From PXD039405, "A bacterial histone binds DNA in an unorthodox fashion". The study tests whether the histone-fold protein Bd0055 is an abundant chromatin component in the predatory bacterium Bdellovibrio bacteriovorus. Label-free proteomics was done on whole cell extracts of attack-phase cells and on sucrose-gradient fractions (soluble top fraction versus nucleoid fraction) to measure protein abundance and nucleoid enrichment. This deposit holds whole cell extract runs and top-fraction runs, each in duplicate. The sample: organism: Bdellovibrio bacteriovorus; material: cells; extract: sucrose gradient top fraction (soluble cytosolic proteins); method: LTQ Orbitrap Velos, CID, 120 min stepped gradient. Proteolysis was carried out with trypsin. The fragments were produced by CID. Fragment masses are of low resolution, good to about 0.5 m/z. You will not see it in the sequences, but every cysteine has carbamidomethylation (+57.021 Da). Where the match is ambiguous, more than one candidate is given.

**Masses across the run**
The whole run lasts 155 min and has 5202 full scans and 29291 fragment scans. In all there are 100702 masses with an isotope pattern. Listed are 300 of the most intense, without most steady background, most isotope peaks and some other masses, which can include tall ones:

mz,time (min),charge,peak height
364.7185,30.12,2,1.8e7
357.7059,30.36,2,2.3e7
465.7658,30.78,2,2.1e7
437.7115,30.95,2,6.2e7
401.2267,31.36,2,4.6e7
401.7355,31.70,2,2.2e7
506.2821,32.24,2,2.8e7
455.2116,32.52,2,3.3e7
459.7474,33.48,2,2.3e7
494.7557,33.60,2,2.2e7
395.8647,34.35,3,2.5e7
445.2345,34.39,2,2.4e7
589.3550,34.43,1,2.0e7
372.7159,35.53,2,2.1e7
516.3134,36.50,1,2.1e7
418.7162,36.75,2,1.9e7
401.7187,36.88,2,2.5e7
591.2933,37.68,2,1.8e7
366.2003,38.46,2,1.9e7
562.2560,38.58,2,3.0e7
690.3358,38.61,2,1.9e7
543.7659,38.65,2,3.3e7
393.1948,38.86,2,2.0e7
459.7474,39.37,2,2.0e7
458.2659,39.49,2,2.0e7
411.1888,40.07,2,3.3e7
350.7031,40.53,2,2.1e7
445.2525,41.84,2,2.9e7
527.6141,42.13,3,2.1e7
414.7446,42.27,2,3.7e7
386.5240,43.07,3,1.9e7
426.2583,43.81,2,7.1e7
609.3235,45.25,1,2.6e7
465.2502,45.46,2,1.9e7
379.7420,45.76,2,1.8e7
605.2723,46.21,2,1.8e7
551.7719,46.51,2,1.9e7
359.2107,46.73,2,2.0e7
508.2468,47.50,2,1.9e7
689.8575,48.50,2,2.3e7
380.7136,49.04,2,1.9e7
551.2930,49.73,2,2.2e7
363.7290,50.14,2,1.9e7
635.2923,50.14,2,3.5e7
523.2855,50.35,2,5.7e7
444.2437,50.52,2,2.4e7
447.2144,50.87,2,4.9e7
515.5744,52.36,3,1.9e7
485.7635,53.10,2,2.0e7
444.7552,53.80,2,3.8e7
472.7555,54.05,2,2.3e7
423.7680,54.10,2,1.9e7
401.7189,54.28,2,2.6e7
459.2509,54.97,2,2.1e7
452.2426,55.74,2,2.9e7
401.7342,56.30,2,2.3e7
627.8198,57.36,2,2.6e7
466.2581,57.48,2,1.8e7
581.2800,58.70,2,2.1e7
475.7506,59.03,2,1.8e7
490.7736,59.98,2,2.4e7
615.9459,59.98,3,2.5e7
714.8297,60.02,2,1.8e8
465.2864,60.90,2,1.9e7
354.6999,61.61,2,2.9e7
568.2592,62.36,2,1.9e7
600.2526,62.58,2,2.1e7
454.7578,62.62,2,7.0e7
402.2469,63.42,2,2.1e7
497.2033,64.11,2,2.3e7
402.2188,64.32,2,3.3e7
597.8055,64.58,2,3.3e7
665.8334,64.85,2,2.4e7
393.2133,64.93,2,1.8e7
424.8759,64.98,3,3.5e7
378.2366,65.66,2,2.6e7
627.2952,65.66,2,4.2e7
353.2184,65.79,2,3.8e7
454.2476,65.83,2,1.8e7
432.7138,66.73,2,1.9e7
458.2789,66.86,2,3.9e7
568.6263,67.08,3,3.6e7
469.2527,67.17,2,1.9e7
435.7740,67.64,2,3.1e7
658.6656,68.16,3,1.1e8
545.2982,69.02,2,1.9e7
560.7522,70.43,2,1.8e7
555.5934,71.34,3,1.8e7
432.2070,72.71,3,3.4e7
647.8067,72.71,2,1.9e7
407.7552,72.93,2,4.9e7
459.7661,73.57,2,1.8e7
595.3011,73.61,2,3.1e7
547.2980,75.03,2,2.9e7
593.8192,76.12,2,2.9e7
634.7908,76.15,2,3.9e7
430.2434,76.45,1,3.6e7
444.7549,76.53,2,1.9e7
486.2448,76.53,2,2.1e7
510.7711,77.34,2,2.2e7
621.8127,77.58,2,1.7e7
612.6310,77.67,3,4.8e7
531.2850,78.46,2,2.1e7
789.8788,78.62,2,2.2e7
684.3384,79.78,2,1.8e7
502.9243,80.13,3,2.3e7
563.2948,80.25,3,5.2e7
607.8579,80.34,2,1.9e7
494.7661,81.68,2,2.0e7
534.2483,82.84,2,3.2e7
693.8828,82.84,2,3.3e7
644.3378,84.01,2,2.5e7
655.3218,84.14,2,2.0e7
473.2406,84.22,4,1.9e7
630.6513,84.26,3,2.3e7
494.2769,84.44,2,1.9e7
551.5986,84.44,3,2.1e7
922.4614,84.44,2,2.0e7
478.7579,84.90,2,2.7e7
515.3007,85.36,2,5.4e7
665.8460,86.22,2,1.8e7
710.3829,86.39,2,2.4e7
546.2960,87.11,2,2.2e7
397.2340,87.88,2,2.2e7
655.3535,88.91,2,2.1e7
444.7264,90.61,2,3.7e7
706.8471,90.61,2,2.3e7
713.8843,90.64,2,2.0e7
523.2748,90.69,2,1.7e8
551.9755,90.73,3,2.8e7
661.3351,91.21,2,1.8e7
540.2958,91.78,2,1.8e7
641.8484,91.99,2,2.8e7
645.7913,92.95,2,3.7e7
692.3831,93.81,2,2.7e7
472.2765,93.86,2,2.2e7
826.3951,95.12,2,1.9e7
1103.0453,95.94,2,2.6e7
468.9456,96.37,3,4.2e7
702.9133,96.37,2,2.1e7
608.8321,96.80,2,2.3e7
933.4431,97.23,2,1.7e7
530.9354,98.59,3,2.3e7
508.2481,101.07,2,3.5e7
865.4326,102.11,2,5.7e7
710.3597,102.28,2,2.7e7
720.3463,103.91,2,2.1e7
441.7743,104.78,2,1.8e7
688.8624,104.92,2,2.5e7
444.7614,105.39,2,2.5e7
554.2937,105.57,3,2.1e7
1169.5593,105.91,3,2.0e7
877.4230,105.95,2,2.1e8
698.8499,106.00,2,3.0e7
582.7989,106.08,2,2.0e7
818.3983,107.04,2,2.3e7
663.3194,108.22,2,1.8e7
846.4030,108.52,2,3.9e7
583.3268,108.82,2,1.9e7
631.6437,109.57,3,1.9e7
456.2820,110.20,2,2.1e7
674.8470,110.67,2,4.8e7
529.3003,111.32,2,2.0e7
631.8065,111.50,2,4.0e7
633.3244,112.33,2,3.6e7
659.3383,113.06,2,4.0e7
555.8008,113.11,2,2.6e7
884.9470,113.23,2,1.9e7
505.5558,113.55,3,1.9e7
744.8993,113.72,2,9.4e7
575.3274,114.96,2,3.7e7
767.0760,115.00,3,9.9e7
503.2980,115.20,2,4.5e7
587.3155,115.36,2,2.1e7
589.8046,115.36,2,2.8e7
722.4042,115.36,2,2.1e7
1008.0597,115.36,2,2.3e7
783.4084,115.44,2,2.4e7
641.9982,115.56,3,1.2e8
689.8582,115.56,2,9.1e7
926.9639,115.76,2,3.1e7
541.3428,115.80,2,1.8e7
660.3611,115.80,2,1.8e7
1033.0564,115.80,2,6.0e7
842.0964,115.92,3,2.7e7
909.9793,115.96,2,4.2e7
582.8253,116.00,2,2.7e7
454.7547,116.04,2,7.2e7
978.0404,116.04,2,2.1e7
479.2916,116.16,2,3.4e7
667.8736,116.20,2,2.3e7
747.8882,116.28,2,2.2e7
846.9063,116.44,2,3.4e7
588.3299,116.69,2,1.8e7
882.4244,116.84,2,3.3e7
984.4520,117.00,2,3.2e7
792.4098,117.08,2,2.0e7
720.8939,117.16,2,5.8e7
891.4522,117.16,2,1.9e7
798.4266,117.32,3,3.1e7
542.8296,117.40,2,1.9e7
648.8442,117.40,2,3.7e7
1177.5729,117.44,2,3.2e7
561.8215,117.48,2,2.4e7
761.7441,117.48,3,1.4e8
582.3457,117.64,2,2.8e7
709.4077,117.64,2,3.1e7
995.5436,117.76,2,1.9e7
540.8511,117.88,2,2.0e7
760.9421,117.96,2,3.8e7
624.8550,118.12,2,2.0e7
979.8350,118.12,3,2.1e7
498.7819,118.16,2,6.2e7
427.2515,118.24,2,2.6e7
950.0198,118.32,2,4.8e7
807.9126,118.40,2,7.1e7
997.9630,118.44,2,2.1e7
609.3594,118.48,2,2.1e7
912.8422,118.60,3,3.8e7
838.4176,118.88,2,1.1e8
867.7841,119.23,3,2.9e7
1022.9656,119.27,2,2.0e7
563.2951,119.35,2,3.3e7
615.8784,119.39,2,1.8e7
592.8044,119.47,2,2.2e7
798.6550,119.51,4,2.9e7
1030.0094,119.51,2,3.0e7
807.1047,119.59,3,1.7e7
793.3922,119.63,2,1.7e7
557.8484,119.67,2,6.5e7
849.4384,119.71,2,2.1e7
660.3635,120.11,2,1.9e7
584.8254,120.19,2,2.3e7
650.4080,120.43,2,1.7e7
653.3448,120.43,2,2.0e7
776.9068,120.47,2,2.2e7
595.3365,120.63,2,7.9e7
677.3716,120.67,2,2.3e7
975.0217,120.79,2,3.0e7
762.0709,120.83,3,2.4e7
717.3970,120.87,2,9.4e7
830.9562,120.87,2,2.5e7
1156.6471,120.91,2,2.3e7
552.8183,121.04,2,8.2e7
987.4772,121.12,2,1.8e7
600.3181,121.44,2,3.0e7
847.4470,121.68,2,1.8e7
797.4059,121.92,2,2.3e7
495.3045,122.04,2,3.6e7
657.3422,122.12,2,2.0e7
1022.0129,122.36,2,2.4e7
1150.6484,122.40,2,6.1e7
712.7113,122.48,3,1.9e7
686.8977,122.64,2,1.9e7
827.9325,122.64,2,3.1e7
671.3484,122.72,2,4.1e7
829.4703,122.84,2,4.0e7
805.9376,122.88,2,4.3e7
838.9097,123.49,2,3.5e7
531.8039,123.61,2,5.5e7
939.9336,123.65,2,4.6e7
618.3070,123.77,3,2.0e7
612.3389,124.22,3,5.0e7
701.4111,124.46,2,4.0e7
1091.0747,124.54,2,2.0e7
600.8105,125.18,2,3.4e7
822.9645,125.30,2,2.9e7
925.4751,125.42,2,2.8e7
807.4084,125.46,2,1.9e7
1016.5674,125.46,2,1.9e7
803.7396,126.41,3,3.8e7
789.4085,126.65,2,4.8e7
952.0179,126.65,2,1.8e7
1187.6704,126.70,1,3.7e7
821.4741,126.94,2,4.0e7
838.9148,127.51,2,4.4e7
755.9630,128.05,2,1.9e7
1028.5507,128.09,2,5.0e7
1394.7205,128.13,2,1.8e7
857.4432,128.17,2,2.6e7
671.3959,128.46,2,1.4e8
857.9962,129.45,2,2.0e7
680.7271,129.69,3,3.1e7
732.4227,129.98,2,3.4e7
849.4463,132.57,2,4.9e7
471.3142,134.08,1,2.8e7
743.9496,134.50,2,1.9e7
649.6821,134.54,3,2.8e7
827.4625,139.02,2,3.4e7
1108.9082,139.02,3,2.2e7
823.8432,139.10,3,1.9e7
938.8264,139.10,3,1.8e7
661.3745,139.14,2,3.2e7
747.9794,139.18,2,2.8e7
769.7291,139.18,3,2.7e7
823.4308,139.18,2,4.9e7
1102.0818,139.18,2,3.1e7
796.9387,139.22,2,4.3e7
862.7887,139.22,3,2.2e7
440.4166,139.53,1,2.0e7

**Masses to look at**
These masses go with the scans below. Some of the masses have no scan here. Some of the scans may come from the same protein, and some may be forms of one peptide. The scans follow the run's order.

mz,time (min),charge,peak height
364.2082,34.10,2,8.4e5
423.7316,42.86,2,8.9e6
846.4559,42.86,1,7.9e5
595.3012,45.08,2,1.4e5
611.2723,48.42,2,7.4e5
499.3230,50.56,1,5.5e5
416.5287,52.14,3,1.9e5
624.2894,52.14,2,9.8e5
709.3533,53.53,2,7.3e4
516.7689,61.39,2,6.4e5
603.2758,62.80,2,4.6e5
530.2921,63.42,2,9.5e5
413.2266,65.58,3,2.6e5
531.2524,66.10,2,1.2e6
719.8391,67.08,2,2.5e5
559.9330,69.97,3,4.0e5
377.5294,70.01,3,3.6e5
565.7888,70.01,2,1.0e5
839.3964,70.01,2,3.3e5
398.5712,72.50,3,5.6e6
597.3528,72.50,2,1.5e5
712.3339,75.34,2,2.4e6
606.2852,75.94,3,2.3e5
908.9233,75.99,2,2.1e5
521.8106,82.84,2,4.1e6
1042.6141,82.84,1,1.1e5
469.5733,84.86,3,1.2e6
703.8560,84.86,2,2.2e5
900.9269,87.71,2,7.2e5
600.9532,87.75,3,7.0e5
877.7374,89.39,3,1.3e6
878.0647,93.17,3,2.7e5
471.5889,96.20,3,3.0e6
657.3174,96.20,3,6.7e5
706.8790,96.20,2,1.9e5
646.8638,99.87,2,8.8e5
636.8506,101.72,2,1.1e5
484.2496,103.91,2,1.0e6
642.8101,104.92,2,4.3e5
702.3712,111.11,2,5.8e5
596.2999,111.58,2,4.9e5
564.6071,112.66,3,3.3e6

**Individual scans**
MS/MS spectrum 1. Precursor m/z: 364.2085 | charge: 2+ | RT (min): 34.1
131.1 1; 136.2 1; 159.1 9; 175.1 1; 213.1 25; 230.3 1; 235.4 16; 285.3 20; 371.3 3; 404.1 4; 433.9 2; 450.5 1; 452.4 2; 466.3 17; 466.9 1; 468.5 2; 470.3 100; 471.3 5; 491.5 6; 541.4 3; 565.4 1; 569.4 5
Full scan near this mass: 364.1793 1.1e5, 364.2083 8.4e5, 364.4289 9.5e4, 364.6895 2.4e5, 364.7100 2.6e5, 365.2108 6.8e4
Best hit: SAVPTPR
Probability: 0.95
Fragment annotation:
ion	m/z
y4	470.3
y5++	285.3
b2	159.1
y4 M+1	471.3
y5	569.4

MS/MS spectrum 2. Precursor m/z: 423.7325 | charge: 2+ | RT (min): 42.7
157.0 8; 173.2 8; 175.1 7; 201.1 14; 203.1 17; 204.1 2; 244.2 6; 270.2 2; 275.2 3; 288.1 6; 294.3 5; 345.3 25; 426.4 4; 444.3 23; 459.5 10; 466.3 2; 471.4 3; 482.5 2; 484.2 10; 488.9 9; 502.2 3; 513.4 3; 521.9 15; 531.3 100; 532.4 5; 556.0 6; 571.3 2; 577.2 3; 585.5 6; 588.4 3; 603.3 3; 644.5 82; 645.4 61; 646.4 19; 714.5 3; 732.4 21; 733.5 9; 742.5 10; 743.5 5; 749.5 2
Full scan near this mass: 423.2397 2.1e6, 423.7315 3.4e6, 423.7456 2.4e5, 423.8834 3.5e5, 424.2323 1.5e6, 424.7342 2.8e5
Best hit: SDISVTPK
Probability: 0.99
Fragment annotation:
ion	m/z
y5	531.3
y6	644.5
y3	345.3
y4	444.3
b2	203.1
b5-H2O	484.2
y7-NH3	742.5
a2	175.1
a3	288.1
y2	244.2
b6-H2O	585.5
y5 M+1	532.4
y7-NH3 M+1	743.5
y4-H2O	426.4
b5	502.2
b6	603.3
y5-H2O	513.4

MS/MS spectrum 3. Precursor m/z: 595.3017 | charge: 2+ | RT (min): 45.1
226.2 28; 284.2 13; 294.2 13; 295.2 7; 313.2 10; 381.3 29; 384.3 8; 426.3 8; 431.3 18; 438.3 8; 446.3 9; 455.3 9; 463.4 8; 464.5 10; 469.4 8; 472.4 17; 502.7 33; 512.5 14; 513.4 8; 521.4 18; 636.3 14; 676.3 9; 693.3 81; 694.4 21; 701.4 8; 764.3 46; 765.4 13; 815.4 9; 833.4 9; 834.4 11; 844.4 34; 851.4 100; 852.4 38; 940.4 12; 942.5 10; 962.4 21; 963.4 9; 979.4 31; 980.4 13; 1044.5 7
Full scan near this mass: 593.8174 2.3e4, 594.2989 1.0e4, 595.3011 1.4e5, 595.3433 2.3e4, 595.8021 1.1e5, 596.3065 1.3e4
Best hit: LPQSAGFNNNK
Probability: 0.99
Fragment annotation:
ion	m/z
y8	851.4
y6	693.3
y7	764.3
y8 M+1	852.4
y9	979.4
y6 M+1	694.4
y9-NH3	962.4
y5	636.3
y7 M+1	765.4
y9 M+1	980.4
y8-NH3	834.4
y9-NH3 M+1	963.4
y6-NH3	676.3
b8	815.4
y8-H2O	833.4
b4	426.3
a5	469.4
b7	701.4

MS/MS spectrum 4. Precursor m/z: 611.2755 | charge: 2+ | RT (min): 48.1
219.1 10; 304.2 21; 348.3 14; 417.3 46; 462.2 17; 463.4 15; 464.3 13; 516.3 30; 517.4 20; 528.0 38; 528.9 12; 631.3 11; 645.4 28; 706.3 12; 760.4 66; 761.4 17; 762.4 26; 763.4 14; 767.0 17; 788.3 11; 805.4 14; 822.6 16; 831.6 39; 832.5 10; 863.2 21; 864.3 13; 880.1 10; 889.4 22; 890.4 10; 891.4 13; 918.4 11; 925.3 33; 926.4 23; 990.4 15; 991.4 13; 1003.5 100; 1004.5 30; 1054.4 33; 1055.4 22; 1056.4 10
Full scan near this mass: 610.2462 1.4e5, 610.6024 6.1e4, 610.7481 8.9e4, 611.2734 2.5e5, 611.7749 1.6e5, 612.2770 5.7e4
Best hit: AM[Oxidation]NEDEVIER
Probability: 0.99
Fragment annotation:
ion	m/z
y8	1003.5
y6	760.4
y3	417.3
y8 M+1	1004.5
y4	516.3
y5	645.4
y7	889.4
y2	304.2
b4	462.2
y6 M+1	761.4
b7	805.4
b6	706.3
b7-NH3	788.3
b8	918.4
b2	219.1
y7 M+1	890.4

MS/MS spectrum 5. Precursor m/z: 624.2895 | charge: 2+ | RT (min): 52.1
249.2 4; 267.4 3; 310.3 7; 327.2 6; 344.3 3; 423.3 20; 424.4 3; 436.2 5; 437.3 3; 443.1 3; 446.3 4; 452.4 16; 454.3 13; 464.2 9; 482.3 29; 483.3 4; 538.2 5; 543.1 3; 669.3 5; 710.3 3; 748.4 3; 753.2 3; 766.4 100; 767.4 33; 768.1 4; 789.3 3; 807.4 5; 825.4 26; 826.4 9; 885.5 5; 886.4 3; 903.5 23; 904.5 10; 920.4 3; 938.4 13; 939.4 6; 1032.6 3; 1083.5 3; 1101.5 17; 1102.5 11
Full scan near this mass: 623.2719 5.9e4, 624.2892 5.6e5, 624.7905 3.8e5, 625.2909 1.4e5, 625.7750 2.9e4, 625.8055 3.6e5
Best hit: GGTEHPMDLYK
Probability: 0.99
Fragment annotation:
ion	m/z
y6	766.4
y6 M+1	767.4
b5	482.3
b8	825.4
y7	903.5
y3	423.3
b10	1101.5
y7++	452.4
b9	938.4
a5	454.3
b10 M+1	1102.5
y7 M+1	904.5
b5-H2O	464.2
b8 M+1	826.4
y2	310.3
b4-H2O	327.2
b9 M+1	939.4
y4	538.2
y5	669.3
y7-H2O	885.5
b8-H2O	807.4
b5 M+1	483.3
y6-H2O	748.4
y3 M+1	424.4
b9-H2O	920.4
b7	710.3
b10-H2O	1083.5
y8	1032.6

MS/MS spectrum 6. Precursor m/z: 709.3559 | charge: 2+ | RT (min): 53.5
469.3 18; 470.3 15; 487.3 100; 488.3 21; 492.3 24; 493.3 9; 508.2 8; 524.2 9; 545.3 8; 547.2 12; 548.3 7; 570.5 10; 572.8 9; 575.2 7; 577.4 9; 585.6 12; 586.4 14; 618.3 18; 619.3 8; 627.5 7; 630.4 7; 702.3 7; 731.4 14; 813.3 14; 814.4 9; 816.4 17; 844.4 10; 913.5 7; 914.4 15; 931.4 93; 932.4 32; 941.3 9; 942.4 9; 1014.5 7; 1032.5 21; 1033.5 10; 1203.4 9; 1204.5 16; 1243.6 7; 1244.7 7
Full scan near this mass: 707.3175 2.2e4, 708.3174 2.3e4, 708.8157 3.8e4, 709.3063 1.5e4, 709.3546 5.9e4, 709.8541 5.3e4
Best hit: NDRTSIEDQALR
Probability: 0.99
Fragment annotation:
ion	m/z
y4	487.3
y8 or b8	931.4
y4 M+1	488.3
y9	1032.5
y4-H2O or b4-H2O	469.3
b7	816.4
b8-NH3	914.4
y6	731.4
y9 M+1	1033.5
y7	844.4
y9-H2O	1014.5
b11	1243.6

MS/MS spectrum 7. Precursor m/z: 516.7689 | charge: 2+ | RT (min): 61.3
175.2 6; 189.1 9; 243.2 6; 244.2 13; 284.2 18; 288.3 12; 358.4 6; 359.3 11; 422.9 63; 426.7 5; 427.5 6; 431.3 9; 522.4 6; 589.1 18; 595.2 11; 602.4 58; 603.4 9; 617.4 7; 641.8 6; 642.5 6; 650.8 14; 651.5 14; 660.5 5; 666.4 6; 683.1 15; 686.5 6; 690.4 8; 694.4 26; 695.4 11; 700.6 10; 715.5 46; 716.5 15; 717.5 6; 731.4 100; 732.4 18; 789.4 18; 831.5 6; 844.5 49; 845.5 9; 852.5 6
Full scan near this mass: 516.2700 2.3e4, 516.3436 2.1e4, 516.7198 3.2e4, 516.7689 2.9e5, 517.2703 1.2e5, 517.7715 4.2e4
Relative to scan 6, the neutral mass is about 385.17 Da lighter. Shared peaks include that scan's y6 and y7. Moved by the same mass: scan 6's b7 to 431.3 (b4 here).
Best hit: TSIEDQALR
Probability: 0.99
Fragment annotation:
ion	m/z
y6	731.4
y7++	422.9
y5	602.4
y7	844.5
b3-H2O	284.2
y6 M+1	732.4
y4++	244.2
y2	288.3
y3	359.3
y5 M+1	603.4
y7 M+1	845.5
b4	431.3
b2	189.1
y1	175.2

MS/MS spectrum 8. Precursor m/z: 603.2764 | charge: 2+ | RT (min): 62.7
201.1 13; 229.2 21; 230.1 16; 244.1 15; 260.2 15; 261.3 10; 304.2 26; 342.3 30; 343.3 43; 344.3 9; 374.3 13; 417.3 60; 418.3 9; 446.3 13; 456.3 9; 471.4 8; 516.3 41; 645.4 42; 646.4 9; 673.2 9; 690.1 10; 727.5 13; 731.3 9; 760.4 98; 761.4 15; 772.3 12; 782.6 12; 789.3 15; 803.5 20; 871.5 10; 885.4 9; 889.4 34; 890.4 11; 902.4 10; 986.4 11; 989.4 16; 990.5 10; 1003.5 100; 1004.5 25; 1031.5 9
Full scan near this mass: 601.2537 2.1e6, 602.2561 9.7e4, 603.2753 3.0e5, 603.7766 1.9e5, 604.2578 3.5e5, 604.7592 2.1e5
Relative to scan 4, this peptide measures about 16.00 Da lighter. Recurring here: scan 4's y2, y3, y4, y5, y6, y7 and y8. Shifted by that mass: scan 4's b4 to 446.3, b6 to 690.1, b7 to 789.3, b8 to 902.4.
Best hit: AMNEDEVIER
Probability: 0.99
Fragment annotation:
ion	m/z
y8	1003.5
y6	760.4
y3	417.3
y5	645.4
y4	516.3
y7	889.4
y2	304.2
y8 M+1	1004.5
b7	789.3
y6 M+1	761.4
b4	446.3
b7-NH3	772.3
y8-NH3	986.4
y7 M+1	890.4
y7-H2O	871.5
b6	690.1
b8	902.4
y3 M+1	418.3
b6-NH3	673.2
b8-NH3	885.4
b9	1031.5
y5 M+1	646.4

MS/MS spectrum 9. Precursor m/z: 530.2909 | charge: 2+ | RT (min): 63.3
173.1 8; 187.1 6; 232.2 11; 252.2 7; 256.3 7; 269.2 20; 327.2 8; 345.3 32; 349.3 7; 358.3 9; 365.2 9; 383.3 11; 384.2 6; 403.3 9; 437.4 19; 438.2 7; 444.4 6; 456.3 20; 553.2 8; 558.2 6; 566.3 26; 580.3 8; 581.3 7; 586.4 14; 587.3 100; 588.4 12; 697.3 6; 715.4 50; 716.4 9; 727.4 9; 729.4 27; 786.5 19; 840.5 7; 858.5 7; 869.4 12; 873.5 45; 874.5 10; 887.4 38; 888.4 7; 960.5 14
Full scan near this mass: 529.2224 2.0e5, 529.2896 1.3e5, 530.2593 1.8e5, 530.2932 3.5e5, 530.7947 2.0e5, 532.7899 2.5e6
Best hit: VSSAQIELGR
Probability: 0.99
Fragment annotation:
ion	m/z
y5	587.3
y6	715.4
y8	873.5
y3	345.3
y4-H2O or b5-NH3	456.3
y7	786.5
y8++	437.4
b6	586.4
y9	960.5
y5 M+1	588.4
y2	232.2
y8 M+1	874.5
y6++	358.3
y6 M+1	716.4
b3-H2O	256.3
y6-H2O++	349.3
b2	187.1

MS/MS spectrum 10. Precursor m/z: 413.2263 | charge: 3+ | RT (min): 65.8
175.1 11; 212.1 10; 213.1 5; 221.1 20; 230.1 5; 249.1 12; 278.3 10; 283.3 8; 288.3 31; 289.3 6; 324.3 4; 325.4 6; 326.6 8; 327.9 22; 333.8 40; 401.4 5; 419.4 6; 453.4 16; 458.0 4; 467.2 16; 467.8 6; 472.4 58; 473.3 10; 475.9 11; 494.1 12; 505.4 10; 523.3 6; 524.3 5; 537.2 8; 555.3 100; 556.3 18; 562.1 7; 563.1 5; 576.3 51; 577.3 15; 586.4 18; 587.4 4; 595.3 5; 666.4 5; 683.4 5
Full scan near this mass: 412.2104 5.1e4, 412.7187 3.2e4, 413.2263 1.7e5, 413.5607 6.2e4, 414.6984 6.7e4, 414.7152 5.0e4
Best hit: GREPDPNALLR
Probability: 0.99
Fragment annotation:
ion	m/z
b5	555.3
y4	472.4
y2	288.3
b4++	221.1
b5 M+1	556.3
y5	586.4
y1	175.1
b9++	475.9
y4 M+1	473.3
b5++	278.3
b5-H2O	537.2
b8++	419.4
b10-H2O++	523.3
y6-NH3	666.4
y6	683.4
y3	401.4
y5 M+1	587.4

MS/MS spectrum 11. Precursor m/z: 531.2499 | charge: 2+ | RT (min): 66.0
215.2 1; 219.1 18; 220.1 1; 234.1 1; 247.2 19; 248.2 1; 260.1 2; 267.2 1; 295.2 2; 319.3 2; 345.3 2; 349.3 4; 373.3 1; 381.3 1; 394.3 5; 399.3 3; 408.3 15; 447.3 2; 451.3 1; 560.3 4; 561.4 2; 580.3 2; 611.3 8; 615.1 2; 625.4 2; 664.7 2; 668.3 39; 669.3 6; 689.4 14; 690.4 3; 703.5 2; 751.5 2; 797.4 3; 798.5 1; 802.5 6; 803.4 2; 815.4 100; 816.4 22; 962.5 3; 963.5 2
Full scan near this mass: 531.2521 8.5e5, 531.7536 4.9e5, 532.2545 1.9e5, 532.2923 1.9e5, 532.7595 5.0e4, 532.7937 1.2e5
Best hit: VFFGETM[Oxidation]SK
Probability: 0.98
Fragment annotation:
ion	m/z
y7	815.4
y6	668.3
y7 M+1	816.4
b2	247.2
a2	219.1
y7++	408.3
y5	611.3
y6 M+1	669.3
b3	394.3
y7-H2O	797.4
y7-H2O++	399.3
y8	962.5
b5	580.3
y8 M+1	963.5
b4	451.3
y7-H2O M+1	798.5
y2	234.1

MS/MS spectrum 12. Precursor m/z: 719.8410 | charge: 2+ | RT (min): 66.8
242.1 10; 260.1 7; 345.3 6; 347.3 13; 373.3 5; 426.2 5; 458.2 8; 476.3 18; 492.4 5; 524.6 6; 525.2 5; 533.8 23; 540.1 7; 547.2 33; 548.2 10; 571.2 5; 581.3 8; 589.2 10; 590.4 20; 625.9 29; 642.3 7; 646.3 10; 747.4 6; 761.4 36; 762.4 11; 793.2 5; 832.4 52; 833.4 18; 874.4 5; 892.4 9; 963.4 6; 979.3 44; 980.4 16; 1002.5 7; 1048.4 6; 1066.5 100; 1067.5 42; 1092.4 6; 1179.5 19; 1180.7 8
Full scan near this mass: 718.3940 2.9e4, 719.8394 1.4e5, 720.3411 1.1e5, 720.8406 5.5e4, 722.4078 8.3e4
Best hit: TSALSM[Oxidation]ADVAEAEK
Probability: 0.99
Fragment annotation:
ion	m/z
y10	1066.5
y8	832.4
y9	979.3
y10 M+1	1067.5
y7	761.4
y5	547.2
y12++	625.9
y10++	533.8
y11++	590.4
y11	1179.5
y8 M+1	833.4
y4	476.3
y9 M+1	980.4
y3	347.3
y7 M+1	762.4
b3-H2O	242.1
b6-H2O	589.2
y6	646.3
y5 M+1	548.2
b9	892.4
y11 M+1	1180.7
y4-H2O	458.2
y11-H2O++	581.3
b3	260.1
a4	345.3
b11	1092.4
y10-H2O	1048.4
b10	963.4
b9-H2O	874.4
b4	373.3
b8	793.2

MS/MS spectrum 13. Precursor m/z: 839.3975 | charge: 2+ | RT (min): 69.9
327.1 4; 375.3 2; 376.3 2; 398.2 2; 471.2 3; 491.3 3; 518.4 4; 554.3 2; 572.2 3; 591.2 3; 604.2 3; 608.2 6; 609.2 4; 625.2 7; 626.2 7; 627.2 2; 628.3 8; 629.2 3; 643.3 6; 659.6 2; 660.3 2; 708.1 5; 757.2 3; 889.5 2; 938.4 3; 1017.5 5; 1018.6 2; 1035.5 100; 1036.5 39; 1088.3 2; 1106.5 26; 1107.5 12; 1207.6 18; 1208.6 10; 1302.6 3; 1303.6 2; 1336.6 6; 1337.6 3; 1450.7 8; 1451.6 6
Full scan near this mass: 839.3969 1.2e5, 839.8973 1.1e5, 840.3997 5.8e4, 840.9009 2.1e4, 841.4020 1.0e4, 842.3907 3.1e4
Best hit: NINETAPYFHDASAK
Probability: 0.99
Fragment annotation:
ion	m/z
y9	1035.5
y9 M+1	1036.5
y10	1106.5
y11	1207.6
y10 M+1	1107.5
y11 M+1	1208.6
y13	1450.7
y6	628.3
b6-NH3	626.2
b6-H2O	625.2
y13 M+1	1451.6
b6	643.3
y12	1336.6
y9-H2O	1017.5
y9++	518.4
y8	938.4
b5	572.2
b11	1302.6
b4	471.2
y12 M+1	1337.6
y11++	604.2
y5	491.3
y6 M+1	629.2
y9-H2O M+1	1018.6
y4	376.3
b6-NH3 M+1	627.2
b11 M+1	1303.6
b5-H2O	554.3

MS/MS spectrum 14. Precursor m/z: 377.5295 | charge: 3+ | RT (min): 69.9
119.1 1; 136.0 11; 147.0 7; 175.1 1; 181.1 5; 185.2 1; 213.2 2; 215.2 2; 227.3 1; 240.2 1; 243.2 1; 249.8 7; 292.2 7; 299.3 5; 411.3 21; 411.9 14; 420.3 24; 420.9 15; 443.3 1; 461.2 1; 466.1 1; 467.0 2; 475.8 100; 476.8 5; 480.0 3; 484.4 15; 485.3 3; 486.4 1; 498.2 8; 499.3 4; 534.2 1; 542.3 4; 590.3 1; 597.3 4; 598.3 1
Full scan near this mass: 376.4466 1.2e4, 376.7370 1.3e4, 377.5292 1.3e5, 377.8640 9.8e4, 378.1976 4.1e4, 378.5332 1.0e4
Best hit: YQEIVHWR
Probability: 0.99
Fragment annotation:
ion	m/z
y6++	420.3
y6-H2O++	411.3
y7++	484.4
Imm-Y	136.0
y3	498.2
b2	292.2
y3++	249.8
y4++	299.3
y2++	181.1
y4	597.3
y4 M+1	598.3

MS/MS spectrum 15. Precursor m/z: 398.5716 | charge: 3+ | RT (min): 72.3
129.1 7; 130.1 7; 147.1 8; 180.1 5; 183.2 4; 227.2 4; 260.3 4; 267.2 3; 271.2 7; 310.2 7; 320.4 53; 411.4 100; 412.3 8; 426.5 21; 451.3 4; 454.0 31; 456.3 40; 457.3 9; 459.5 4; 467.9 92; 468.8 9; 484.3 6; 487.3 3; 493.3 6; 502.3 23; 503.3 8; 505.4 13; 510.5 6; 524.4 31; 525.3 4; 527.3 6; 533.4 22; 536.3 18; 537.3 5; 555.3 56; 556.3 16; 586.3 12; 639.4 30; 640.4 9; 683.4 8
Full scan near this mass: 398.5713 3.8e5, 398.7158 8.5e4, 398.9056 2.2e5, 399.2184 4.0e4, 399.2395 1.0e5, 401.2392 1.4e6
Best hit: RADLVHEILK
Probability: 0.99
Fragment annotation:
ion	m/z
b7++	411.4
b8++	467.9
b5	555.3
y5++	320.4
b4	456.3
b9++	524.4
y5	639.4
y4	502.3
y7++	426.5
b5 M+1	556.3
y5 M+1	640.4
b4 M+1	457.3
y1	147.1
y4 M+1	503.3

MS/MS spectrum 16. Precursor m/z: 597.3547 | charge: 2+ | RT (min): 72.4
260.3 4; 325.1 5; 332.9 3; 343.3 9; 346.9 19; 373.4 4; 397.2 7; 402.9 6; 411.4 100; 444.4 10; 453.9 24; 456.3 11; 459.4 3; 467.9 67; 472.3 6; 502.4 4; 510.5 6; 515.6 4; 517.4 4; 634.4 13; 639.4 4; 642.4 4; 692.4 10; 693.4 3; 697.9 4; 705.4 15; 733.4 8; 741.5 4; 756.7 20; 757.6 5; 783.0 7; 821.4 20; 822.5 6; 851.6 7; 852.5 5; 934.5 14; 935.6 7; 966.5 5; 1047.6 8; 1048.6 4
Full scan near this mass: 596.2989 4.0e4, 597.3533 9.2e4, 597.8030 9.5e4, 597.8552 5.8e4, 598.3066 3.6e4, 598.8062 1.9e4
Same neutral mass as scan 15, in a different charge state and at about the same time. Recurring here: scan 15's b4, b7++, b8++, y4 and y5.
Best hit: RADLVHEILK
Probability: 0.99
Fragment annotation:
ion	m/z
b7++	411.4
b8++	467.9
b7	821.4
b6++	346.9
b8	934.5
b4	456.3
b6	692.4
b3	343.3
b9	1047.6
y7	851.6
b8 M+1	935.6
b7 M+1	822.5
y8	966.5
b3-H2O	325.1
y7 M+1	852.5
y4	502.4
y3	373.4
y2	260.3
y5	639.4
b9 M+1	1048.6
b6 M+1	693.4

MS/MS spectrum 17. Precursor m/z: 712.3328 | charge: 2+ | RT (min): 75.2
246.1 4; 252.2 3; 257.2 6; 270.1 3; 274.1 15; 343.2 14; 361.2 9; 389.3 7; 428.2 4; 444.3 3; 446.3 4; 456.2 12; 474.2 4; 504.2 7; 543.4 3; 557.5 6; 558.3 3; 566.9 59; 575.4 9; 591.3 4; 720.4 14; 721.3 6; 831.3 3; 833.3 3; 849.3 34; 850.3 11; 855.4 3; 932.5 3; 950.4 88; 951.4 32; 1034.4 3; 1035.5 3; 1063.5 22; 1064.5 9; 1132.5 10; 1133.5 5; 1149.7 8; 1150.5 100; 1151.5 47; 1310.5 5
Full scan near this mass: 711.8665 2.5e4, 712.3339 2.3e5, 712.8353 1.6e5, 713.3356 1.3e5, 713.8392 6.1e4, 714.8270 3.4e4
Best hit: ICSITEESDLEK
Probability: 0.99
Fragment annotation:
ion	m/z
y10	1150.5
y8	950.4
y10-H2O++	566.9
y10 M+1	1151.5
y7	849.3
y8 M+1	951.4
y9	1063.5
b2	274.1
y6	720.4
b3-H2O	343.2
b4-H2O	456.2
y7 M+1	850.3
y10-H2O	1132.5
y9 M+1	1064.5
b3	361.2
b5	575.4
y3	389.3
y4	504.2
y6 M+1	721.3
y11	1310.5
b4	474.2
y5	591.3
a2	246.1
a4	446.3
b9	1035.5
y7-H2O	831.3
y8-H2O	932.5
b7	833.3

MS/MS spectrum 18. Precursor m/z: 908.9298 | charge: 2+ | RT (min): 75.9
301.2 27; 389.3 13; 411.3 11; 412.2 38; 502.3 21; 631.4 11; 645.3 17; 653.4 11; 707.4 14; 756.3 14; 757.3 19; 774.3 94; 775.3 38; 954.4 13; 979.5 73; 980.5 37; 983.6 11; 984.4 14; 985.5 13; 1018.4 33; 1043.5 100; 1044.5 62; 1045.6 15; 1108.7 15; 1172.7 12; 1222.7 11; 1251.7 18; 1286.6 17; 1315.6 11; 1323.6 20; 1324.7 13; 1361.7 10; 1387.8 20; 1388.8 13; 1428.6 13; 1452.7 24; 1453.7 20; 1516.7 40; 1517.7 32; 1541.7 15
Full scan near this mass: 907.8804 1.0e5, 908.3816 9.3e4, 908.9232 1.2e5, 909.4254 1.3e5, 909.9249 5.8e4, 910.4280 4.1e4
Best hit: HYETNEPM[Oxidation]PAELIEK
Probability: 0.90
Fragment annotation:
ion	m/z
y9	1043.5
b6	774.3
y9 M+1	1044.5
y13	1516.7
b3-H2O	412.2
b6 M+1	775.3
b8	1018.4
y13 M+1	1517.7
b2	301.2
y4	502.3
y12	1387.8
b6-NH3	757.3
b5	645.3
y11	1286.6
b13	1541.7
b6-H2O	756.3
y12 M+1	1388.8
b12	1428.6
y3	389.3
y10	1172.7
b11	1315.6
y5	631.4

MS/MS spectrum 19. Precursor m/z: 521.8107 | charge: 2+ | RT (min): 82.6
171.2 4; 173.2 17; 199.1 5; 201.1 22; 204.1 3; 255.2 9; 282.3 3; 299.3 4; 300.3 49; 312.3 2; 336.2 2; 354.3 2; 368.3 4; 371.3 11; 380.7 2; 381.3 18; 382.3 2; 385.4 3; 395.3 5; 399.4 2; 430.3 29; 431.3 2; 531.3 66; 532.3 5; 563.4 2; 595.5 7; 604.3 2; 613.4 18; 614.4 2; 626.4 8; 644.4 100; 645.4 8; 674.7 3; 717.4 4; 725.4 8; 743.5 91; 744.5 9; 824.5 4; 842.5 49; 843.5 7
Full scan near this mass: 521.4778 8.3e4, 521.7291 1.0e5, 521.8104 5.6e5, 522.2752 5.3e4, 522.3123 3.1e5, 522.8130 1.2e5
Best hit: SLVVLTPEGK
Probability: 0.99
Fragment annotation:
ion	m/z
y6	644.4
y7	743.5
y5	531.3
b3	300.3
y8	842.5
y4	430.3
b2	201.1
b4-H2O	381.3
b6	613.4
a2	173.2
a4	371.3
y7 M+1	744.5
y6-H2O	626.4
y7-H2O	725.4
y6 M+1	645.4
y8 M+1	843.5
b6-H2O	595.5
y5 M+1	532.3
y8-H2O	824.5
b3-H2O	282.3
y2	204.1
b4	399.4
b4-H2O M+1	382.3
y4 M+1	431.3
b6 M+1	614.4

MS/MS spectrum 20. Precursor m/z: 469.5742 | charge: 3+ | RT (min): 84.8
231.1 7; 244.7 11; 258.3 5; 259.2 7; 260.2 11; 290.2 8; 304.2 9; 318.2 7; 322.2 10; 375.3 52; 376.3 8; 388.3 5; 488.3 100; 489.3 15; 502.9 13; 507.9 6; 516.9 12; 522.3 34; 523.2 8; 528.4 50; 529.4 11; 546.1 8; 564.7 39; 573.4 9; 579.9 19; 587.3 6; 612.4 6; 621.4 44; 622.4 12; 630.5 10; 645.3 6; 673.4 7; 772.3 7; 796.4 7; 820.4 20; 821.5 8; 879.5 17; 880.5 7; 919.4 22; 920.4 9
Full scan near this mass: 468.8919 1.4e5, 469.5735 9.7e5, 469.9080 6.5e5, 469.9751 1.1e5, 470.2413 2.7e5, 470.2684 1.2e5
Best hit: FTTHADFVLAER
Probability: 0.99
Fragment annotation:
ion	m/z
y4	488.3
y3	375.3
y11-H2O++	621.4
b8	919.4
b7	820.4
y10++	579.9
y4 M+1	489.3
b9++	516.9
a3	322.2
y11++	630.5
y2	304.2
y3 M+1	376.3
b7 M+1	821.5
b2-H2O	231.1
b6	673.4
y5	587.3
b9-H2O++	507.9

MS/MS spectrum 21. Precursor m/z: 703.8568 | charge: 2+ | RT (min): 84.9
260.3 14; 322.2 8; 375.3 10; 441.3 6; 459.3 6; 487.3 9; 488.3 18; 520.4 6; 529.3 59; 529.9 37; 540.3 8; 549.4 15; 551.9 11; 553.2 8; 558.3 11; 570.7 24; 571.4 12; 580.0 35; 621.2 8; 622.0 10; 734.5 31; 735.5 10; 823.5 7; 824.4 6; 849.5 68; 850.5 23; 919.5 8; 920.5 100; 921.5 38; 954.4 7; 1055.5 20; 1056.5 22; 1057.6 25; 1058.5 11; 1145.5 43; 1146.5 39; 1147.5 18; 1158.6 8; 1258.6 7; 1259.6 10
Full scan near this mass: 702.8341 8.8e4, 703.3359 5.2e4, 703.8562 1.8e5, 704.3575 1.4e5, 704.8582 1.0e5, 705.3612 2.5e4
The same neutral mass as scan 20, in a different charge state and at about the same time. The peaks in common include scan 20's b8, y3, y4 and y10++.
Best hit: FTTHADFVLAER
Probability: 0.99
Fragment annotation:
ion	m/z
y8	920.5
y7	849.5
y9++	529.3
y8 M+1	921.5
y10++	580.0
y6	734.5
y9	1057.6
y7 M+1	850.5
y4	488.3
y9 M+1	1058.5
b5	558.3
y11	1259.6
y6 M+1	735.5
y3	375.3
b4	487.3
y10	1158.6
b5-H2O	540.3
b8	919.5
a3	322.2
y9-H2O++	520.4
a4	459.3

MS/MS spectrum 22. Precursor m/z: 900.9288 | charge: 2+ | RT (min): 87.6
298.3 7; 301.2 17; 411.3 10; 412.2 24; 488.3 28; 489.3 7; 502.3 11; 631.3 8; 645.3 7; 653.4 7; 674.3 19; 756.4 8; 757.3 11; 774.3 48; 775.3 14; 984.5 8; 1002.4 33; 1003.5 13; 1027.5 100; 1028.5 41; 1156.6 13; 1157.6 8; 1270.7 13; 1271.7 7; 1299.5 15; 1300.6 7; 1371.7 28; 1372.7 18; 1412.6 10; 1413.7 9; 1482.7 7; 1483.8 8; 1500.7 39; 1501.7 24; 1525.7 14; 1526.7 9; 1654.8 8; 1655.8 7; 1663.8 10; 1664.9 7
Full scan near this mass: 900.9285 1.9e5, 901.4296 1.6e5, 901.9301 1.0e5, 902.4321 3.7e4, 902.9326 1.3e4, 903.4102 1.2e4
Relative to scan 18, this peptide measures about 16.00 Da lighter. Shared peaks include that scan's b2, b5, b6, y4 and y5. Moved by the same mass: scan 18's b8 to 1002.4, b11 to 1299.5, b12 to 1412.6, b13 to 1525.7, y9 to 1027.5.
Best hit: HYETNEPMPAELIEK
Probability: 0.99
Fragment annotation:
ion	m/z
y9	1027.5
b6	774.3
y9 M+1	1028.5
y13	1500.7
b8	1002.4
y12	1371.7
b3-H2O	412.2
y13 M+1	1501.7
y12 M+1	1372.7
b2	301.2
b11	1299.5
b6 M+1	775.3
b13	1525.7
y10	1156.6
b8 M+1	1003.5
y11	1270.7
b6-NH3	757.3
y4	502.3
b12	1412.6
y14	1663.8
b13 M+1	1526.7
b12 M+1	1413.7
y13-NH3	1483.8
b8-H2O	984.5
y5	631.3
b14	1654.8
b6-H2O	756.4
y10 M+1	1157.6
y13-H2O	1482.7
y11 M+1	1271.7
y14 M+1	1664.9
b11 M+1	1300.6
b5	645.3
b14 M+1	1655.8

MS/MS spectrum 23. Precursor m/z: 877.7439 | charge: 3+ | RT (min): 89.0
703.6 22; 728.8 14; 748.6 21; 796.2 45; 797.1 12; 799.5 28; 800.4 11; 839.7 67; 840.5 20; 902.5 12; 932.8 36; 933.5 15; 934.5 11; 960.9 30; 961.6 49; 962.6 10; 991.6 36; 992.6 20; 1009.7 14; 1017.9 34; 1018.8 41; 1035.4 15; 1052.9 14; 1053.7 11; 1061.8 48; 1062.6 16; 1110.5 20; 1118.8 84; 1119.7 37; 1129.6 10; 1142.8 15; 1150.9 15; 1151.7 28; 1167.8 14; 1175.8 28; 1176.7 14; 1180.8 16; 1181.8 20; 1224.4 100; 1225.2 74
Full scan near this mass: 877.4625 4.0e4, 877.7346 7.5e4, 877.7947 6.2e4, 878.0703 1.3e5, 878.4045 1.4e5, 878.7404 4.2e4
Best hit: AIPNNSNGWSGQNYHGWTNATVDK
Probability: 0.90
Fragment annotation:
ion	m/z
y22++	1224.4
y20++	1118.8
y15++	839.7
y19++	1061.8
y14++	796.2
y9	991.6
y16++	932.8
y18++	1017.9
y17++	960.9
y21++	1175.8
y12++	703.6
y9 M+1	992.6
b17-H2O++	933.5

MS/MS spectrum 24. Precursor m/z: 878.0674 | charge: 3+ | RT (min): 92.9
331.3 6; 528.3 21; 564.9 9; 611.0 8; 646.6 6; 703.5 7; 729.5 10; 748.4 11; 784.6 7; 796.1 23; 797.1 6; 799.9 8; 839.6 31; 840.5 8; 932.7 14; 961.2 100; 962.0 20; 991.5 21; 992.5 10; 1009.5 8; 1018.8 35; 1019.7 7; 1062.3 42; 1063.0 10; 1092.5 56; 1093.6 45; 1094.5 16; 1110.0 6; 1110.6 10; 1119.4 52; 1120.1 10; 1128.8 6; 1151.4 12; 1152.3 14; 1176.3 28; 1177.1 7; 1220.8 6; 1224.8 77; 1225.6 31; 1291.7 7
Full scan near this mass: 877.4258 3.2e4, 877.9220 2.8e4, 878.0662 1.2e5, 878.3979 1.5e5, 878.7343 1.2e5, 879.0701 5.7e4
Relative to scan 23, this peptide measures about 0.97 Da heavier. The peaks in common include scan 23's y12++, y14++, y15++, y16++, y17++, y19++, y21++ and y22++.
Best hit: AIPNNSN[Deamidated]GWSGQNYHGWTNATVDK
Probability: 0.70
Other candidates: AIPNNSNGWSGQN[Deamidated]YHGWTNATVDK (0.20)
Same sequence; the site is what is uncertain.
Fragment annotation for the first candidate:
ion	m/z
y17++	961.2
y22++	1224.8
y20++	1119.4
y19++	1062.3
y18++	1018.8
y15++	839.6
y21++	1176.3
y14++	796.1
y9	991.5
y16++	932.7
y7	748.4
y10-H2O or y20-NH3++	1110.6
y9 M+1	992.5
y10++	564.9
y18-H2O++	1009.5
y12++	703.5
y11	1291.7
y21+++	784.6
y11++	646.6
y20-H2O++	1110.0
y10	1128.8

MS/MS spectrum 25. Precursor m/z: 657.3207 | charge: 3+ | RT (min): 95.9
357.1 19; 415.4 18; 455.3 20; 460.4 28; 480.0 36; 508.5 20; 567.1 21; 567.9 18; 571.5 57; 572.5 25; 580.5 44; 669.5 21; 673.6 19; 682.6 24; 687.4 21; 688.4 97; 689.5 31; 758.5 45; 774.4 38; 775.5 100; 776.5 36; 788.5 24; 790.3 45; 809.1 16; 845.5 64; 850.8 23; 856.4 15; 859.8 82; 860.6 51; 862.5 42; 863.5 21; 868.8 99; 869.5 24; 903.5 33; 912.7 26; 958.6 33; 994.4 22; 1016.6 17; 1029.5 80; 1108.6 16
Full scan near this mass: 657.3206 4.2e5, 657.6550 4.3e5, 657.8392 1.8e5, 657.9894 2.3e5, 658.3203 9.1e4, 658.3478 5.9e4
Best hit: SFTTHLSYGNSSVEEALK
Probability: 0.99
Fragment annotation:
ion	m/z
y7	775.5
y16++	868.8
y6	688.4
y8-NH3	845.5
y7-NH3 or y14-H2O++	758.5
y8	862.5
b7	774.4
y7 M+1	776.5
b17-H2O++	903.5
y6 M+1	689.5
y4 or b8-H2O++	460.4
b17++	912.7
b9	994.4
b6-H2O	669.5
y8 M+1	863.5
b6	687.4
y10-H2O++	508.5
y10-NH3	1016.6
y15-H2O++	809.1
b10	1108.6

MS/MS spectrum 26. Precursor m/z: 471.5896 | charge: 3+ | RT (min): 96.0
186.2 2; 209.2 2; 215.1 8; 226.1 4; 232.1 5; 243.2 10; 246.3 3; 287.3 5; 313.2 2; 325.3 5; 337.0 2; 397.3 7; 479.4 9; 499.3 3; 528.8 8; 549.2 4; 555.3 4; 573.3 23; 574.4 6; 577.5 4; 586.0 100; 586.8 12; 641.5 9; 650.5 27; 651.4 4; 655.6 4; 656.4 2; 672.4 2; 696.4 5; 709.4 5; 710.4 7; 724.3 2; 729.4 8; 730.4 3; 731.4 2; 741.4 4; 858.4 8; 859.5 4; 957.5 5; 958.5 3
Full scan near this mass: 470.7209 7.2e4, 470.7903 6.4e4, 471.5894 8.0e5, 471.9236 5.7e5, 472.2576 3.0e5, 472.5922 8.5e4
Best hit: LENVVEGVFAHAK
Probability: 0.99
Fragment annotation:
ion	m/z
y11++	586.0
y12++	650.5
y5	573.3
b2	243.2
y12-H2O++	641.5
y9++	479.4
y7	729.4
y10++	528.8
y8	858.4
a2	215.1
y5 M+1	574.4
y9	957.5
b7	741.4
y8 M+1	859.5
y7 M+1	730.4
y9 M+1	958.5
b7-NH3	724.3
y6	672.4

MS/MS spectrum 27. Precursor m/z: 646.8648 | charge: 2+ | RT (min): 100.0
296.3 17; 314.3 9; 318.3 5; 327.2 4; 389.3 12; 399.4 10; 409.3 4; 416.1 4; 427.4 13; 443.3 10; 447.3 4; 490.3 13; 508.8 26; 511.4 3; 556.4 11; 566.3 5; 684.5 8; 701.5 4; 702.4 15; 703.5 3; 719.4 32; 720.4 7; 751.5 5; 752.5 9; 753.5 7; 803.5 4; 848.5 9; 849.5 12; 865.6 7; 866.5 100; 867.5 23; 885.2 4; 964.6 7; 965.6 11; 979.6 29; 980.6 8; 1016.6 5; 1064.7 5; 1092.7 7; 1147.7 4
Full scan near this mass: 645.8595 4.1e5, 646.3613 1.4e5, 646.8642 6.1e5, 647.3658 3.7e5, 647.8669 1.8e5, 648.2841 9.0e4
Best hit: LSIIFQTTAGNK
Probability: 0.99
Fragment annotation:
ion	m/z
y8	866.5
y7	719.4
y9	979.6
y8 M+1	867.5
b3-H2O	296.3
b6 or y7-NH3	702.4
y5	490.3
b4	427.4
y8-NH3	849.5
y4	389.3
b5-H2O	556.4
a4	399.4
y8-H2O	848.5
b3	314.3
y9 M+1	980.6
b6-H2O	684.5
y10	1092.7
y7 M+1	720.4
y3	318.3
b4-H2O	409.3
y7-H2O	701.5
b7	803.5

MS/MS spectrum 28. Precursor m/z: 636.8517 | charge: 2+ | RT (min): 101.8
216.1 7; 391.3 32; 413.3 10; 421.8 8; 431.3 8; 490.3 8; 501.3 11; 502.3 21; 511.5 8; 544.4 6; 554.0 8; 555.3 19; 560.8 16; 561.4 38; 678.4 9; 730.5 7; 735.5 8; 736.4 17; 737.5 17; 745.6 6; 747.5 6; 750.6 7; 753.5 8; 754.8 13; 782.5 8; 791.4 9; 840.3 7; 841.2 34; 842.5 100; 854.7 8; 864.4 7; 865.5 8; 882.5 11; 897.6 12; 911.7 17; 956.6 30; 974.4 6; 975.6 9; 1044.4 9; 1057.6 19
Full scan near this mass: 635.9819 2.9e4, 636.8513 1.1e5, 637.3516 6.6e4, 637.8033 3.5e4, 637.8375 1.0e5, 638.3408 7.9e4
Best hit: NTTNPLLQPFK
Probability: 0.99
Fragment annotation:
ion	m/z
y7	842.5
y3	391.3
y8	956.6
y4-NH3	502.3
y9	1057.6
b7-H2O	736.4
y4-H2O	501.3
b8	882.5
b4-H2O	413.3
b8-NH3	865.5
y7++	421.8
b4	431.3
b2	216.1
b8-H2O	864.4
y6	745.6

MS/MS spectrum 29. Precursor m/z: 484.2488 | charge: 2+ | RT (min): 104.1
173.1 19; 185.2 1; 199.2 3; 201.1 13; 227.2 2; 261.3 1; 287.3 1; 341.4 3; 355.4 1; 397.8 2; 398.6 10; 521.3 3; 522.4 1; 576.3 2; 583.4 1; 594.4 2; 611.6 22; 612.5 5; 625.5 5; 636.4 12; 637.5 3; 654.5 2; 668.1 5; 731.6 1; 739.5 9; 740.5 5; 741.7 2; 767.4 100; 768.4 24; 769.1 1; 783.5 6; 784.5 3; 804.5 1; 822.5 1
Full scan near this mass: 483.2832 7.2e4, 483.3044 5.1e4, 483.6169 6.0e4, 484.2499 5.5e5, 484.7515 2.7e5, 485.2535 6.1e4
Best hit: TVMDFLNK
Probability: 0.99
Fragment annotation:
ion	m/z
y6	767.4
y6 M+1	768.4
a2	173.1
b2	201.1
y5	636.4
y4	521.3
y5 M+1	637.5
y4 M+1	522.4

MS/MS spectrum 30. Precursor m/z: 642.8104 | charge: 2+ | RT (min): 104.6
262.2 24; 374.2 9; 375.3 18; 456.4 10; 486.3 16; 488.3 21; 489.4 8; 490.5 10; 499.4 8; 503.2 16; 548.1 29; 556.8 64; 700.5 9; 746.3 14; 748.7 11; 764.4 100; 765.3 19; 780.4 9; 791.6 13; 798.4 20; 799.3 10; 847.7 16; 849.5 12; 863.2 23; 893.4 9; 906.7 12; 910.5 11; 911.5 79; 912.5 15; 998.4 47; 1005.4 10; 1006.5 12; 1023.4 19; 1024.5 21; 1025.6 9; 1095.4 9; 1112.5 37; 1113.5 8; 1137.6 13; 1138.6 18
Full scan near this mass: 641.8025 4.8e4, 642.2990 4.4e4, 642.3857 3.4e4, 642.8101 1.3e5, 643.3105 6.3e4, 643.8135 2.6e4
Best hit: ATNSFEM[Oxidation]LLDK
Probability: 0.70
Other candidates: ATNSFEM[Oxidation]ILDK (0.25)
The I/L forms fit the peaks equally well.
Fragment annotation for the first candidate:
ion	m/z
y6	764.4
y7	911.5
y9++	556.8
y8	998.4
y9	1112.5
y2	262.2
y4	488.3
y6 M+1	765.3
b9	1023.4
b10	1138.6
y3	375.3
b5-H2O	503.2
y7 M+1	912.5
y6-H2O	746.3
b9-NH3	1006.5
b8	910.5
b9-H2O	1005.4
y7++	456.4
b8-NH3 or y7-H2O	893.4
b4	374.2
y4 M+1	489.4
y9 M+1	1113.5

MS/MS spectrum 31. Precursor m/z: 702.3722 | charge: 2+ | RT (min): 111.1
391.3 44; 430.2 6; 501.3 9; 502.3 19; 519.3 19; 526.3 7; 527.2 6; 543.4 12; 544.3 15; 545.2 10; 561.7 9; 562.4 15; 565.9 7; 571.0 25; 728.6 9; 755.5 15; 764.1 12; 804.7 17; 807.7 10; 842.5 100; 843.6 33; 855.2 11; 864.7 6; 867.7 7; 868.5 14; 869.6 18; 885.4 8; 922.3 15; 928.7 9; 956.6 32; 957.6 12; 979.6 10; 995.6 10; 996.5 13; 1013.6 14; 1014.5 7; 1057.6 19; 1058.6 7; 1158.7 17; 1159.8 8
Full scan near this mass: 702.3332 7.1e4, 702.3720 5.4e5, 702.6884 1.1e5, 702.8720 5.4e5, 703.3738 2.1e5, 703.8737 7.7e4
Compared with scan 28, this peptide measures about 131.04 Da heavier. Recurring here: scan 28's y3, y7, y8 and y9. Moved by the same mass: that scan's b4 to 562.4 (b5 here), b8 to 1013.6 (b9 here).
Best hit: MNTTNPLLQPFK
Probability: 0.99
Fragment annotation:
ion	m/z
y7	842.5
y3	391.3
y7 M+1	843.6
y8	956.6
y9	1057.6
y4	519.3
y4-NH3	502.3
y10	1158.7
b7-NH3	755.5
b5-H2O	544.3
b5	562.4
b9	1013.6
b8-NH3	868.5
b9-NH3	996.5
y8 M+1	957.6
b9-H2O	995.6
y4-H2O	501.3
y10 M+1	1159.8
b8	885.4
b8-H2O	867.7
y9 M+1	1058.6
b9 M+1	1014.5
b4-H2O	430.2

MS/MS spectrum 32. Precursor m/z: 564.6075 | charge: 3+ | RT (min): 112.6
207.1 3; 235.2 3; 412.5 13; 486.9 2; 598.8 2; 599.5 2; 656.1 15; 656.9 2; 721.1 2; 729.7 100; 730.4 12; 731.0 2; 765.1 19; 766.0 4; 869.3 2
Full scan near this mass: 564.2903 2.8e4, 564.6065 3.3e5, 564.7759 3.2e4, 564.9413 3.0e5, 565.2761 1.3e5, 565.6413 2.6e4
Best hit: YAFNEEDLRPYFK
Probability: 0.90
Fragment annotation:
ion	m/z
y11++	729.7
y12++	765.1
y10++	656.1
y6++	412.5
a2	207.1
b2	235.2
y11+++	486.9
y9++	598.8
b7	869.3

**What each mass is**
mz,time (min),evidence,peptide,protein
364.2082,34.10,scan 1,SAVPTPR,Methyl accepting chemotaxis protein (Q6MLY1)
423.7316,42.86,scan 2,SDISVTPK,appA
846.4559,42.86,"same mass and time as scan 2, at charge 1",SDISVTPK,appA
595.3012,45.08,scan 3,LPQSAGFNNNK,ccpA
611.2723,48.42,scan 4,AM[Oxidation]NEDEVIER,DUF4375 domain-containing protein (Q6MMH9)
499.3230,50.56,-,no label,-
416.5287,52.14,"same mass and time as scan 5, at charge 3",GGTEHPMDLYK,dcp
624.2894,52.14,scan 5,GGTEHPMDLYK,dcp
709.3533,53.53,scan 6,NDRTSIEDQALR,ccpA
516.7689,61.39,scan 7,TSIEDQALR,ccpA
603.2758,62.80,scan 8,AMNEDEVIER,DUF4375 domain-containing protein (Q6MMH9)
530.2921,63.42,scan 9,VSSAQIELGR,ccpA
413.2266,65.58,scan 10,GREPDPNALLR,dcp
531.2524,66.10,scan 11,VFFGETM[Oxidation]SK,appA
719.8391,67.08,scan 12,TSALSM[Oxidation]ADVAEAEK,FHA domain-containing protein (Q6MQJ3)
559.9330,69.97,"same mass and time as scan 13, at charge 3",NINETAPYFHDASAK,ccpA
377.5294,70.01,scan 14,YQEIVHWR,ccpA
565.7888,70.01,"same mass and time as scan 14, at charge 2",YQEIVHWR,ccpA
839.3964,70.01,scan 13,NINETAPYFHDASAK,ccpA
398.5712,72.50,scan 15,RADLVHEILK,appA
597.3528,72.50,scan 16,RADLVHEILK,appA
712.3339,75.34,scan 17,ICSITEESDLEK,DUF4375 domain-containing protein (Q6MMH9)
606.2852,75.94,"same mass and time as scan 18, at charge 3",HYETNEPM[Oxidation]PAELIEK,dcp
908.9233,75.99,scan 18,HYETNEPM[Oxidation]PAELIEK,dcp
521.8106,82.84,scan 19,SLVVLTPEGK,appA
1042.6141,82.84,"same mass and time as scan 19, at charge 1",SLVVLTPEGK,appA
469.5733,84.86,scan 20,FTTHADFVLAER,dcp
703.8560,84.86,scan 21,FTTHADFVLAER,dcp
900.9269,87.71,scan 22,HYETNEPMPAELIEK,dcp
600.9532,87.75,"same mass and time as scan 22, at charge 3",HYETNEPMPAELIEK,dcp
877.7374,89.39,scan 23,AIPNNSNGWSGQNYHGWTNATVDK,appA
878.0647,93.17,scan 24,AIPNNSN[Deamidated]GWSGQNYHGWTNATVDK (site uncertain),appA
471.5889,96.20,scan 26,LENVVEGVFAHAK,dcp
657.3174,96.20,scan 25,SFTTHLSYGNSSVEEALK,ccpA
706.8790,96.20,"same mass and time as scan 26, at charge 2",LENVVEGVFAHAK,dcp
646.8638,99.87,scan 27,LSIIFQTTAGNK,appA
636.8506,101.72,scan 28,NTTNPLLQPFK,dcp
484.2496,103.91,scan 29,TVMDFLNK,dcp
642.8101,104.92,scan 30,ATNSFEM[Oxidation]LLDK (I or L uncertain),dcp
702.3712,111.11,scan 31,MNTTNPLLQPFK,dcp
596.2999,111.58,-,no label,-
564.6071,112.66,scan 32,YAFNEEDLRPYFK,dcp

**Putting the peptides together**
- Scans 2, 11, 15, 16, 19, 23, 24 and 27: 6 peptides of ABC transporter, substrate binding protein (appA, Q6ML31). These scans cover residues 62-71, 397-408, 437-445, 472-495, 509-518 and 533-540 of its 564 residues.
- Scans 3, 6, 7, 9, 13, 14 and 25: 7 peptides of CcpA protein (ccpA, Q6MPF1). These scans cover residues 64-73, 103-113, 126-163 and 290-304 of its 362 residues.
- Scans 4, 8 and 17: 2 peptides of DUF4375 domain-containing protein (Bd1651, Q6MMH9). These scans cover residues 16-27 and 78-87 of its 172 residues.
- Scans 5, 10, 18, 20, 21, 22, 26, 28, 29, 30, 31 and 32: 10 peptides of Peptidyl-dipeptidase (dcp, Q6MII6). These scans cover residues 1-12, 179-189, 277-288, 295-302, 348-373, 522-536, 650-660 and 664-674 of its 679 residues.